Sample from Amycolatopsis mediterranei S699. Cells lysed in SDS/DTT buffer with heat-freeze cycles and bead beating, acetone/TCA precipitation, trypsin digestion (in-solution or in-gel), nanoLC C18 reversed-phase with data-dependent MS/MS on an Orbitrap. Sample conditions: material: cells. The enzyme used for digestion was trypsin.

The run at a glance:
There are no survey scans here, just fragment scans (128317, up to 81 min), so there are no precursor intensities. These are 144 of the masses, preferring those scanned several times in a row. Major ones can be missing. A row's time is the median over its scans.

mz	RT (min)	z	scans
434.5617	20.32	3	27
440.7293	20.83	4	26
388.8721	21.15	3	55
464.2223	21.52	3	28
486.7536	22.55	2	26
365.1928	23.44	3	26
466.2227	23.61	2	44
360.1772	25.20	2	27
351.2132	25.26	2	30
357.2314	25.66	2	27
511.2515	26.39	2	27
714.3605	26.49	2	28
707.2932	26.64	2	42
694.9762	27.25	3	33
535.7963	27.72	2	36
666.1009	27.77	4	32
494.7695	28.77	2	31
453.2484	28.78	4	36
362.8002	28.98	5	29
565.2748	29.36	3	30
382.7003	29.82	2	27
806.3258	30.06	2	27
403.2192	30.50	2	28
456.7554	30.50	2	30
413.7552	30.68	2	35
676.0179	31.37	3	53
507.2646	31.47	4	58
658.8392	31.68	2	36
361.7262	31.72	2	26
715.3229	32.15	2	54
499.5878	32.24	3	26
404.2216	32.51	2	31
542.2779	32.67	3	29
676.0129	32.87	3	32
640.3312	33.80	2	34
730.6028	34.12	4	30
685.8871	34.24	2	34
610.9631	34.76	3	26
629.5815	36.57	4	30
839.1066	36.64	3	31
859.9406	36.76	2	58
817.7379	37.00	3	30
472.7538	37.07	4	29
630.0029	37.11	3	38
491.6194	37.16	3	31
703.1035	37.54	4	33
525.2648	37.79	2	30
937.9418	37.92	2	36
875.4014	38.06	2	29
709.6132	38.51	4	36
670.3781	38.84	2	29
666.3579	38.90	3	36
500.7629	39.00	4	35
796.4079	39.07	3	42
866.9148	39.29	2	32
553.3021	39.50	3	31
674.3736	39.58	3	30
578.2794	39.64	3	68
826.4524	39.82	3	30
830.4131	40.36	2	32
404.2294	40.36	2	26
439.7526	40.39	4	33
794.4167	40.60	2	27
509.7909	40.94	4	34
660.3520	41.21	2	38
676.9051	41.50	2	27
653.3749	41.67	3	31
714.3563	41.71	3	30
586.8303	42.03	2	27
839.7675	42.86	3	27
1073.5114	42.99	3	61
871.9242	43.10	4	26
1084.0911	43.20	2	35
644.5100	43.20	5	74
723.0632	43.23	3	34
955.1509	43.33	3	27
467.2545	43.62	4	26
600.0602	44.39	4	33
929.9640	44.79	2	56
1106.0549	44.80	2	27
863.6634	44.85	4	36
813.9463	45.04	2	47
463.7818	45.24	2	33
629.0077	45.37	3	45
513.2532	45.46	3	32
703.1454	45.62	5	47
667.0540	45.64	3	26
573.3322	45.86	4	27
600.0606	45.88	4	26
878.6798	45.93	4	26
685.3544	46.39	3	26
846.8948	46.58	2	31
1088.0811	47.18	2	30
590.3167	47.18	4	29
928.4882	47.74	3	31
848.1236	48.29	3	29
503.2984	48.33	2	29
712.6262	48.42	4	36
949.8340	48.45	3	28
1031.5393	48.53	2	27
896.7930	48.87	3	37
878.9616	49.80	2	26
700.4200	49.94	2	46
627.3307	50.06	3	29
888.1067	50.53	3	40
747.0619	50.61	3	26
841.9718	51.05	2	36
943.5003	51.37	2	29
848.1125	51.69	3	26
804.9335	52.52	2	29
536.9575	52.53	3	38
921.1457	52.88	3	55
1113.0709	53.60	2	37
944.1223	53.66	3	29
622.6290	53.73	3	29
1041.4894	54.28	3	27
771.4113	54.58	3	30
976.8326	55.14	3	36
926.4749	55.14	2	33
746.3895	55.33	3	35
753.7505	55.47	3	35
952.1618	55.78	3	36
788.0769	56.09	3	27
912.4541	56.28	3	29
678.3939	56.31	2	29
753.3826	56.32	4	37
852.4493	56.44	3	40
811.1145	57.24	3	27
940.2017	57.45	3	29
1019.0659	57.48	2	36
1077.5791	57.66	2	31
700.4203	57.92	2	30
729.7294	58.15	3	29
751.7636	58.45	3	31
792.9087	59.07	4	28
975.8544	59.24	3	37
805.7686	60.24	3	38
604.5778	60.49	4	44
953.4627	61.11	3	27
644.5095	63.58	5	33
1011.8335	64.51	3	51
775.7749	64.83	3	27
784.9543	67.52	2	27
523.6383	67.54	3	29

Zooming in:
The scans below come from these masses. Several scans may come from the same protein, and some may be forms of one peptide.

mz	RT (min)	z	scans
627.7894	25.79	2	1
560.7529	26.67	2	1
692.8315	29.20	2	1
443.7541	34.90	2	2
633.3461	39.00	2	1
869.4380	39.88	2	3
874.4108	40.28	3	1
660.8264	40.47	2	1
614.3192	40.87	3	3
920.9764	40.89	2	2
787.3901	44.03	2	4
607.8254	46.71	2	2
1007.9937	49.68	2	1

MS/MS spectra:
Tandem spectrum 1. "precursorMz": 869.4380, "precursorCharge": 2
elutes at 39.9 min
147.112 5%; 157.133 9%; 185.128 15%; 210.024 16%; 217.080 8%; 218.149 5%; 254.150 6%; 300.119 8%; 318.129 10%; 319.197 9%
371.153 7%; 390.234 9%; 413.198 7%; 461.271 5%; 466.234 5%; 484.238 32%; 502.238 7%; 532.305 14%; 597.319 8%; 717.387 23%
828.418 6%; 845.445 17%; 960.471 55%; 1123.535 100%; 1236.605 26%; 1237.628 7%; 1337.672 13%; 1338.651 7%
Ions assigned:
y1: 147.112
y2: 218.149
y3: 319.197
y4: 390.234
y5: 461.271
y6: 532.305
y8: 717.387
y9: 845.445
y10: 960.471
y11: 1123.535
y12: 1236.605
y13: 1337.672
b2: 185.128
y9-NH3: 828.418
b3-H2O: 254.150
b5-H2O: 484.238
b6-H2O: 597.319
a2: 157.133
internal SE: 217.080
internal SET-H2O: 300.119
internal SET: 318.129
Possible peptides:
1. LASETIYDQGQAAATAK: secure, 99%
Protein: PPE family domain-containing protein (RAM_01200, A0A9R0NQF8)

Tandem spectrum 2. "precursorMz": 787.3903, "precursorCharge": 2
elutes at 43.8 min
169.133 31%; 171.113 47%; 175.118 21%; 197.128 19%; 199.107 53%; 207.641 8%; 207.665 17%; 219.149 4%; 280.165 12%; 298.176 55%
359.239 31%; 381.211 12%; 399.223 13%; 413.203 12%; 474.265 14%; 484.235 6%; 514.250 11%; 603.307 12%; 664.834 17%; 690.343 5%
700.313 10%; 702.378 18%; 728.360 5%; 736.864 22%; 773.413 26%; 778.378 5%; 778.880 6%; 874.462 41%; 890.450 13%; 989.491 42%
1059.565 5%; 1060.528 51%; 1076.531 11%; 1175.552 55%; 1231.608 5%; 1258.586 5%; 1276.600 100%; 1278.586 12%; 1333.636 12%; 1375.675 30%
Ions assigned:
y1: 175.118
y3: 359.239
y4: 474.265
y5: 603.307
y6: 702.378
y7: 773.413
y8: 874.462
y9: 989.491
y10: 1060.528
y11: 1175.552
y12: 1276.600
y13: 1375.675
y14++: 736.864
b2: 199.107
b3: 298.176
b4: 399.223
b5: 514.250
b7: 700.313
y12-H2O: 1258.586
b3-H2O: 280.165
b4-H2O: 381.211
a2: 171.113
prec-H2O++: 778.378
prec-NH3++: 778.880
internal PV-CO: 169.133
internal PV: 197.128
internal PVTD: 413.203
Possible peptides:
1. TPVTDADTAVEDAIR: secure, 99%
Protein: Histidinol-phosphatase (RAM_04985, A0A9R0U6D2)
Further peaks fit a co-eluting peptide: IQQEWSLSDEALR (2+, m/z 787.89): y6 690.343, y8 890.450, y9 1076.531, y11 1333.636

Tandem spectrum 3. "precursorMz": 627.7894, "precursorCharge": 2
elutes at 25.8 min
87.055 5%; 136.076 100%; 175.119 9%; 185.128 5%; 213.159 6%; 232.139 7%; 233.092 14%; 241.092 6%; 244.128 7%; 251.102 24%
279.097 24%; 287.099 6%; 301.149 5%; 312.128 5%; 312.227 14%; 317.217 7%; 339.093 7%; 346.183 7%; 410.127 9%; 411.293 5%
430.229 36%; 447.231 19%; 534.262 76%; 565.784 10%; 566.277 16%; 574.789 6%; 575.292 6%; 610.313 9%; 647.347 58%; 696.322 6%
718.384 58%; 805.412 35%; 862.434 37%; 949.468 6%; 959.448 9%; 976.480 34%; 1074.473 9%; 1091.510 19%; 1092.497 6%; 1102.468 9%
Ions assigned:
y1: 175.119
y2: 232.139
y3: 346.183
y4: 447.231
y5: 534.262
y6: 647.347
y7: 718.384
y8: 805.412
y9: 862.434
y10: 976.480
y11: 1091.510
b2: 279.097
y10-NH3: 959.448
y11-NH3: 1074.473
a2: 251.102
internal AL: 185.128
internal DNG: 287.099
imm(N): 87.055
imm(Y): 136.076
Possible peptides:
1. YDNGSALSTNGR: secure, 99%
Protein: Histidinol-phosphatase (RAM_04985, A0A9R0U6D2)

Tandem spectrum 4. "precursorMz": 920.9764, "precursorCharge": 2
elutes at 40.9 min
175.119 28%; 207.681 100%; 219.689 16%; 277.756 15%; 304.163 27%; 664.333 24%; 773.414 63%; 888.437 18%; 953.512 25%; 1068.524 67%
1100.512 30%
Ions assigned:
y1: 175.119
y2: 304.163
y7: 773.414
y8: 888.437
y10: 1100.512
y12++: 664.333
b9: 953.512
b10: 1068.524
Possible peptides:
1. SLLAEARPDDAVLGEER: probable, 90%
Protein: Histidinol-phosphatase (RAM_04985, A0A9R0U6D2)

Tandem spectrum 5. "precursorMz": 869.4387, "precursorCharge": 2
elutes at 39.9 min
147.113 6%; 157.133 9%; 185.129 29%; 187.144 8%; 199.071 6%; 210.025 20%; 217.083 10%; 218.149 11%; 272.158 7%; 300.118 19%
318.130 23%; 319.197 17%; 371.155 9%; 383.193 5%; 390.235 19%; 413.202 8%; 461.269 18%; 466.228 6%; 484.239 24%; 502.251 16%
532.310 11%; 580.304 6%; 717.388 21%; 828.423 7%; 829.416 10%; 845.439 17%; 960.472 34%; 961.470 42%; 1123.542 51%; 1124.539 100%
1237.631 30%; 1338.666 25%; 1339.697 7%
Same precursor as scan 1 and at about the same time. Shared peaks include that scan's y3, y4, y5, y6, y8, y9, y10 and y11.
Ions assigned:
y1: 147.113
y2: 218.149
y3: 319.197
y4: 390.235
y5: 461.269
y6: 532.310
y8: 717.388
y9: 845.439
y10: 960.472
y11: 1123.542
b2: 185.129
b3: 272.158
b5: 502.251
y9-NH3: 828.423
b4-H2O: 383.193
b5-H2O: 484.239
a2: 157.133
internal SE-H2O: 199.071
internal SE: 217.083
internal SET-H2O: 300.118
internal SET: 318.130
Possible peptides:
1. LASETIYDQGQAAATAK: secure, 99%
Protein: PPE family domain-containing protein (RAM_01200, A0A9R0NQF8)

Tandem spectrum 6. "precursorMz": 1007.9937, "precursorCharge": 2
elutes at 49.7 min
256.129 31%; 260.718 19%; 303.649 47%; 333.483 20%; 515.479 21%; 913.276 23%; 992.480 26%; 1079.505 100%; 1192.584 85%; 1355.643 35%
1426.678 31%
Ions assigned:
y8: 992.480
y9: 1079.505
y10: 1192.584
y11: 1355.643
y12: 1426.678
b3-H2O: 256.129
Possible peptides:
1. VSSLSDAYLSTTDINSWR: probable, 90%
Protein: Histidinol-phosphatase (RAM_04985, A0A9R0U6D2)

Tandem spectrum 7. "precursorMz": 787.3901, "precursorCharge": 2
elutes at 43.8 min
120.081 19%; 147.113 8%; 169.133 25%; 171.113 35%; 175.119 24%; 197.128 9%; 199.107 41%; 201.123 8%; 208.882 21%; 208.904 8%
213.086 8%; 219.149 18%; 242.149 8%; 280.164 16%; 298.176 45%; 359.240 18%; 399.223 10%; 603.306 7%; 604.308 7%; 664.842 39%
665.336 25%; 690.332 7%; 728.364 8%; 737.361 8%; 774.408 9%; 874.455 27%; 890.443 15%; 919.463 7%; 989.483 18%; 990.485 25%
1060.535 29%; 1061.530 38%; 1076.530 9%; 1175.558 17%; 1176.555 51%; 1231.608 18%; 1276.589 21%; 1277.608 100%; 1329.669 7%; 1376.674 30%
The same precursor as scan 2 and at about the same time. The peaks in common include that scan's y1, y3, y5, y8, y9, y10, y11 and y12.
Ions assigned:
y1: 175.119
y3: 359.240
y5: 603.306
y8: 874.455
y9: 989.483
y10: 1060.535
y11: 1175.558
y12: 1276.589
b2: 199.107
b3: 298.176
b4: 399.223
y14-NH3++: 728.364
b3-H2O: 280.164
a2: 171.113
y10 isotope: 1061.530
Possible peptides:
1. TPVTDADTAVEDAIR: secure, 99%
Protein: Histidinol-phosphatase (RAM_04985, A0A9R0U6D2)

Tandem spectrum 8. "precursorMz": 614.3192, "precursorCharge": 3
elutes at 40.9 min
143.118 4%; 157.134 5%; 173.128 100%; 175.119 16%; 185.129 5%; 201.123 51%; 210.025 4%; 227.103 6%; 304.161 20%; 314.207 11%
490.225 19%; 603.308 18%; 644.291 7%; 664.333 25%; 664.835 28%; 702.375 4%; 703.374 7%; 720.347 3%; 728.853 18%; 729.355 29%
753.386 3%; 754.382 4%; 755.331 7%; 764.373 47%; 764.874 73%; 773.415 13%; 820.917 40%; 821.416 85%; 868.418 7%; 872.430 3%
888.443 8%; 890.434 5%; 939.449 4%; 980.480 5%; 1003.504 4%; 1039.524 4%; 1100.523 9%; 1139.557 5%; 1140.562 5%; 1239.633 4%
Same neutral mass as scan 4, at another charge and at about the same time. Recurring here: that scan's y1, y2, y7, y8, y10 and y12++.
Ions assigned:
y1: 175.119
y2: 304.161
y4: 490.225
y5: 603.308
y6: 702.375
y7: 773.415
y8: 888.443
y10: 1100.523
y12++: 664.333
y13++: 728.853
y14++: 764.373
y15++: 820.917
b2: 201.123
b3: 314.207
b11: 1139.557
y13-NH3++: 720.347
a2: 173.128
internal LA-CO: 157.134
internal LA: 185.129
y12++ isotope: 664.835
y13++ isotope: 729.355
y14++ isotope: 764.874
b11 isotope: 1140.562
Possible peptides:
1. SLLAEARPDDAVLGEER: secure, 99%
Protein: Histidinol-phosphatase (RAM_04985, A0A9R0U6D2)

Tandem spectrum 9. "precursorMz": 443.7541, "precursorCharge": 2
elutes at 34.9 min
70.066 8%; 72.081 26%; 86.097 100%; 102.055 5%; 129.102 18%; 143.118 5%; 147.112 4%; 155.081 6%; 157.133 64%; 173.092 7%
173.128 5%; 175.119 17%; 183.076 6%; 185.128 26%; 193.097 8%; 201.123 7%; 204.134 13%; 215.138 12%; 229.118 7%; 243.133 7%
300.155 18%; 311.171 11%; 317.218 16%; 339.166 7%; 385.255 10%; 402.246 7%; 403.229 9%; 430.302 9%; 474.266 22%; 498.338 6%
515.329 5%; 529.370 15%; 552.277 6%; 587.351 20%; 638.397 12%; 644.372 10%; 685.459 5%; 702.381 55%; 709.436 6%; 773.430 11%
Ions assigned:
y1: 175.119
y3: 403.229
y4: 474.266
y5: 587.351
y6: 702.381
b2: 185.128
b3: 300.155
a2: 157.133
internal LD-CO: 201.123
internal LD: 229.118
imm(V): 72.081
imm(L/I): 86.097
imm(E): 102.055
Possible peptides:
1. ALDLAVER: secure, 99%
Protein: Histidinol-phosphatase (RAM_04985, A0A9R0U6D2)
Further peaks fit a co-eluting peptide: EAGVVILGK (2+, m/z 443.27): y1 147.112, y2 204.134, y3 317.218, y4 430.302, y5 529.370, y7 685.459

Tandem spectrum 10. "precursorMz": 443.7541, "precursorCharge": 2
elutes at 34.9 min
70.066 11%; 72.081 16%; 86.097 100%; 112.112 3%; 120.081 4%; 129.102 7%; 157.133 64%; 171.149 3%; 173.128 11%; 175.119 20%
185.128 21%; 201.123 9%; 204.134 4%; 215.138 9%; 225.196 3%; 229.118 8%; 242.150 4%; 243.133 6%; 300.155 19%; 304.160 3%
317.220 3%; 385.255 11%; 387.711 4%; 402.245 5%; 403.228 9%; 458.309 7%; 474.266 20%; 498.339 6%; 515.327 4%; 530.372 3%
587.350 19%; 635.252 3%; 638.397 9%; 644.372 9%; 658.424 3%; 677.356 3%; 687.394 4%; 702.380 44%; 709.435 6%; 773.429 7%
The same precursor as scan 9 and at about the same time. Recurring here: scan 9's b2, b3, y1, y3, y4, y5 and y6.
Ions assigned:
y1: 175.119
y2: 304.160
y3: 403.228
y4: 474.266
y5: 587.350
y6: 702.380
b2: 185.128
b3: 300.155
a2: 157.133
internal LD-CO: 201.123
internal LD: 229.118
imm(V): 72.081
imm(L/I): 86.097
Possible peptides:
1. ALDLAVER: secure, 99%
Protein: Histidinol-phosphatase (RAM_04985, A0A9R0U6D2)
Further peaks fit a co-eluting peptide: LAGM(+15.99)LPLR (2+, m/z 443.76): b3 242.150, y3 385.255, y4 498.339, y7 773.429

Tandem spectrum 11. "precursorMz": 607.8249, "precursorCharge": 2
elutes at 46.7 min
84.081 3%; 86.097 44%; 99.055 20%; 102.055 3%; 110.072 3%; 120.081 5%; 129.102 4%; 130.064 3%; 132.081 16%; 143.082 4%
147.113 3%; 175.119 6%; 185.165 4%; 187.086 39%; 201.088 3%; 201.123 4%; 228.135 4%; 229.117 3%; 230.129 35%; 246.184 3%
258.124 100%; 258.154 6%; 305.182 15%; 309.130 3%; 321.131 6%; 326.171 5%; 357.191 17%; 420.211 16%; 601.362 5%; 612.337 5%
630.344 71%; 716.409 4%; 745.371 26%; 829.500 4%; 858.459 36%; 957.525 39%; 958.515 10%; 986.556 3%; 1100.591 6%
Ions assigned:
y1: 147.113
y3: 305.182
y4: 420.211
y6: 630.344
y7: 745.371
y8: 858.459
y9: 957.525
b2: 258.124
b3: 357.191
y1-H2O: 129.102
y6-H2O: 612.337
a2: 230.129
internal LD-CO: 201.123
internal LD: 229.117
internal LDP: 326.171
imm(K-NH3): 84.081
imm(L/I): 86.097
Possible peptides:
1. AWVLDPIDGTK: secure, 99%
Protein: Histidinol-phosphatase (RAM_04985, A0A9R0U6D2)

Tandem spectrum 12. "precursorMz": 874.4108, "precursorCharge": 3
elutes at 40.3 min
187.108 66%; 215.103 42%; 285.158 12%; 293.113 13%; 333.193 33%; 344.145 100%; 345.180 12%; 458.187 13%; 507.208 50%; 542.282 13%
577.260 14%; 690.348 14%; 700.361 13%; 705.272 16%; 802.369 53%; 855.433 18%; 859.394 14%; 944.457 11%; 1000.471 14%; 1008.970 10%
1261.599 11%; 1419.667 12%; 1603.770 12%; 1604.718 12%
Ions assigned:
y8: 855.433
y11: 1261.599
y13: 1419.667
y15++: 802.369
y16++: 859.394
y18++: 944.457
b2: 215.103
b3: 344.145
b4: 507.208
b9-H2O: 1000.471
a2: 187.108
internal VQG: 285.158
internal EY: 293.113
internal PSSAD: 458.187
Possible peptides:
1. DVEYVQGLNPSSADYQGSDHAQLK: probable, 90%
Protein: PPE family domain-containing protein (RAM_01200, A0A9R0NQF8)

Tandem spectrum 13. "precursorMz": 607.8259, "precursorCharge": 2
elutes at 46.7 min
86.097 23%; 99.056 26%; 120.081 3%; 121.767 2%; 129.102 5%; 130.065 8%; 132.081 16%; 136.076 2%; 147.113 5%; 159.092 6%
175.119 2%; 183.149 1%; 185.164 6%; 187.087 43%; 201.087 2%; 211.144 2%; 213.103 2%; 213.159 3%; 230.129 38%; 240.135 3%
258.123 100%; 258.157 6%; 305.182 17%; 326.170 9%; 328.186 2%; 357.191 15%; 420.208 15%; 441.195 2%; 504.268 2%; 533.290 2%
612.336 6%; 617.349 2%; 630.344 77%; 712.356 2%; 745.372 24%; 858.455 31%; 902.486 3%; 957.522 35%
Same precursor as scan 11 and at about the same time. The peaks in common include scan 11's b3, y1, y3, y4, y6, y7, y8 and y9.
Ions assigned:
y1: 147.113
y3: 305.182
y4: 420.208
y5: 533.290
y6: 630.344
y7: 745.372
y8: 858.455
y9: 957.522
b2: 258.123
b3: 357.191
y1-H2O: 129.102
y6-H2O: 612.336
a2: 230.129
internal PI-CO: 183.149
internal VL-CO: 185.164
internal PI: 211.144
internal VL: 213.159
internal LDP: 326.170
internal VLD: 328.186
internal DPID: 441.195
imm(L/I): 86.097
imm(W): 159.092
Possible peptides:
1. AWVLDPIDGTK: secure, 99%
Protein: Histidinol-phosphatase (RAM_04985, A0A9R0U6D2)

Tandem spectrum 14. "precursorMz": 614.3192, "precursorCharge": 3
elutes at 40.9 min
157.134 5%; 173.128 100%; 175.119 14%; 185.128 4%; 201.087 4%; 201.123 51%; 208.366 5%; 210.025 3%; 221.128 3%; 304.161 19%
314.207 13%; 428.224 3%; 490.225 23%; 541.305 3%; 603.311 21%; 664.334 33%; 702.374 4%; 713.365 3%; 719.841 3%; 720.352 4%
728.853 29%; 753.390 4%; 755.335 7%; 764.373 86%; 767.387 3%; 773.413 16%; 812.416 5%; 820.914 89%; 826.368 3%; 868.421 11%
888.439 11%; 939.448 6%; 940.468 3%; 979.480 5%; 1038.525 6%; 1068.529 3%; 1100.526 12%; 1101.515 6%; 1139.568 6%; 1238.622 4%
The same precursor as scan 8 and at about the same time. Shared peaks include scan 8's y6, y7, y8, y10, y12++, y13++, y14++ and y15++.
Ions assigned:
y1: 175.119
y2: 304.161
y4: 490.225
y5: 603.311
y6: 702.374
y7: 773.413
y8: 888.439
y10: 1100.526
y12++: 664.334
y13++: 728.853
y14++: 764.373
y15++: 820.914
b2: 201.123
b3: 314.207
b10: 1068.529
b11: 1139.568
a2: 173.128
internal LA-CO: 157.134
internal LA: 185.128
internal AE: 201.087
internal AEAR: 428.224
Possible peptides:
1. SLLAEARPDDAVLGEER: secure, 99%
Protein: Histidinol-phosphatase (RAM_04985, A0A9R0U6D2)

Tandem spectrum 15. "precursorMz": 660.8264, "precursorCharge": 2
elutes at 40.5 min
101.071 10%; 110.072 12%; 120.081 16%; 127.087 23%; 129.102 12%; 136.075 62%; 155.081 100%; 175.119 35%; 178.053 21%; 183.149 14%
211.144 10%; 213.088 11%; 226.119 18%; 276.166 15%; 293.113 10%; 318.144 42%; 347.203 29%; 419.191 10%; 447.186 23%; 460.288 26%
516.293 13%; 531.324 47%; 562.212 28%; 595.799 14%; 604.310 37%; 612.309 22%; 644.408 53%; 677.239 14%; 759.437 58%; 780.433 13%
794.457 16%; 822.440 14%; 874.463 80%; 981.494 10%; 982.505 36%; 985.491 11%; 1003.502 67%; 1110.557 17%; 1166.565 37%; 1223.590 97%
Ions assigned:
y1: 175.119
y2: 276.166
y3: 347.203
y4: 460.288
y5: 531.324
y6: 644.408
y7: 759.437
y8: 874.463
y9: 1003.502
y10: 1166.565
y11: 1223.590
b2: 155.081
b3: 318.144
b4: 447.186
b5: 562.212
b6: 677.239
y9-H2O: 985.491
a2: 127.087
a4: 419.191
internal YE: 293.113
imm(Y): 136.075
Possible peptides:
1. PGYEDDLALATR: secure, 99%
Protein: Histidinol-phosphatase (RAM_04985, A0A9R0U6D2)

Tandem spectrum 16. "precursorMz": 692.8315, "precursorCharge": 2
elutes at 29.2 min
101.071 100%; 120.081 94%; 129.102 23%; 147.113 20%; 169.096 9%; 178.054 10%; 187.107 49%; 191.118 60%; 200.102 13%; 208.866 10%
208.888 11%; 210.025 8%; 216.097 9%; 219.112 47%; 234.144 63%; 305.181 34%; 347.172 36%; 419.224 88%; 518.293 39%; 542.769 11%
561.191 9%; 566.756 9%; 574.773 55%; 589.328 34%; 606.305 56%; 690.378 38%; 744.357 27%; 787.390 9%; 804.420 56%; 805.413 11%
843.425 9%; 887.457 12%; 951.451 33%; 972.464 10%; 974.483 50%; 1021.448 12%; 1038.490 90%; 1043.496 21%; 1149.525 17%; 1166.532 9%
Ions assigned:
y1: 147.113
y2: 234.144
y3: 305.181
y4: 419.224
y5: 518.293
y6: 589.328
y7: 690.378
y8: 804.420
y9: 951.451
y10: 1038.490
y11: 1166.532
b2: 219.112
b3: 347.172
y1-H2O: 129.102
y8-NH3: 787.390
y9-CH4SO: 887.457
y10-CH4SO: 974.483
y10-NH3: 1021.448
y11-NH3: 1149.525
y11-H2O++: 574.773
a2: 191.118
internal AQ: 200.102
internal QS: 216.097
imm(Q): 101.071
imm(F): 120.081
Possible peptides:
1. FAQSM(+15.99)NTAVNASK: secure, 99%
Protein: PPE family domain-containing protein (RAM_01200, A0A9R0NQF8)

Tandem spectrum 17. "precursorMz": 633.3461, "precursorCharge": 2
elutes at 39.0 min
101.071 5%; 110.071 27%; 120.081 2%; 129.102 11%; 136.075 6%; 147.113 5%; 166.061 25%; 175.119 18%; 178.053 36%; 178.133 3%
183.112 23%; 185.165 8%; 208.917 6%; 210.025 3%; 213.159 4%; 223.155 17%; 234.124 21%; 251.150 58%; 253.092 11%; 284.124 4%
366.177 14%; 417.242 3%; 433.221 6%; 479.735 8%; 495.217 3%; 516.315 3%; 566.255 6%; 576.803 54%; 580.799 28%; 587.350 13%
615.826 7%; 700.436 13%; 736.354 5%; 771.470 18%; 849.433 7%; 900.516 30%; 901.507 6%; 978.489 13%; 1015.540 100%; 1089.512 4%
Ions assigned:
y1: 175.119
y3: 417.242
y4: 516.315
y5: 587.350
y6: 700.436
y7: 771.470
y8: 900.516
y9: 1015.540
y10++: 576.803
b2: 251.150
b3: 366.177
b4: 495.217
b5: 566.255
a2: 223.155
internal VL-CO: 185.165
internal VL: 213.159
internal HD: 253.092
imm(H): 110.071
Possible peptides:
1. LHDEALAVLER: secure, 99%
Protein: Histidinol-phosphatase (RAM_04985, A0A9R0U6D2)

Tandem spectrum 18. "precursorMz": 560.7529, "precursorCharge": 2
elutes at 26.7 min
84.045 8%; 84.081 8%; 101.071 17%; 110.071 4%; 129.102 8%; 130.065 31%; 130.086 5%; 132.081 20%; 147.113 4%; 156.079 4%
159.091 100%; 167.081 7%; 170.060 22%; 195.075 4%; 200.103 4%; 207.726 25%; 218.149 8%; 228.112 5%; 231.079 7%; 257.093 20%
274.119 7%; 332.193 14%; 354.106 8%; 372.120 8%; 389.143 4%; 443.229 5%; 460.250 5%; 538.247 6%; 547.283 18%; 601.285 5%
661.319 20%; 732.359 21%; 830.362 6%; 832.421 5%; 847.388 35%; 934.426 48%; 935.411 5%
Ions assigned:
y1: 147.113
y2: 218.149
y3: 332.193
y4: 460.250
y5: 547.283
y6: 661.319
y7: 732.359
y8: 847.388
y9: 934.426
b2: 274.119
b3: 389.143
y1-H2O: 129.102
y1-NH3: 130.086
y4-NH3: 443.229
y8-NH3: 830.362
imm(Q-NH3): 84.045
imm(K-NH3): 84.081
imm(Q): 101.071
imm(W): 159.091
Possible peptides:
1. WSDANSQNAK: secure, 99%
Protein: PPE family domain-containing protein (RAM_01200, A0A9R0NQF8)

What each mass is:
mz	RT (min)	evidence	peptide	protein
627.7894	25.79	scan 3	YDNGSALSTNGR	Histidinol-phosphatase (A0A9R0U6D2)
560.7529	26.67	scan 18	WSDANSQNAK	PPE family domain-containing protein (A0A9R0NQF8)
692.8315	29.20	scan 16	FAQSM(+15.99)NTAVNASK	PPE family domain-containing protein (A0A9R0NQF8)
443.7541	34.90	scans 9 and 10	ALDLAVER	Histidinol-phosphatase (A0A9R0U6D2)
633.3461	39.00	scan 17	LHDEALAVLER	Histidinol-phosphatase (A0A9R0U6D2)
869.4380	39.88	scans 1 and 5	LASETIYDQGQAAATAK	PPE family domain-containing protein (A0A9R0NQF8)
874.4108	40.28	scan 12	DVEYVQGLNPSSADYQGSDHAQLK	PPE family domain-containing protein (A0A9R0NQF8)
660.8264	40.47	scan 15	PGYEDDLALATR	Histidinol-phosphatase (A0A9R0U6D2)
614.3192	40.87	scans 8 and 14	SLLAEARPDDAVLGEER	Histidinol-phosphatase (A0A9R0U6D2)
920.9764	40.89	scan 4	SLLAEARPDDAVLGEER	Histidinol-phosphatase (A0A9R0U6D2)
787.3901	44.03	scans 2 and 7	TPVTDADTAVEDAIR	Histidinol-phosphatase (A0A9R0U6D2)
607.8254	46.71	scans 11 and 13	AWVLDPIDGTK	Histidinol-phosphatase (A0A9R0U6D2)
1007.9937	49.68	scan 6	VSSLSDAYLSTTDINSWR	Histidinol-phosphatase (A0A9R0U6D2)

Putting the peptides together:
- Scans 1, 5, 12, 16 and 18: 4 peptides of PPE family domain-containing protein (RAM_01200, A0A9R0NQF8). These scans cover residues 78-101, 130-142 and 163-189 of its 497 residues.
- Scans 2, 3, 4, 6, 7, 8, 9, 10, 11, 13, 14, 15 and 17: 8 peptides of Histidinol-phosphatase (RAM_04985, A0A9R0U6D2). These scans cover residues 4-15, 30-37, 42-73, 82-92, 151-168 and 239-261 of its 261 residues.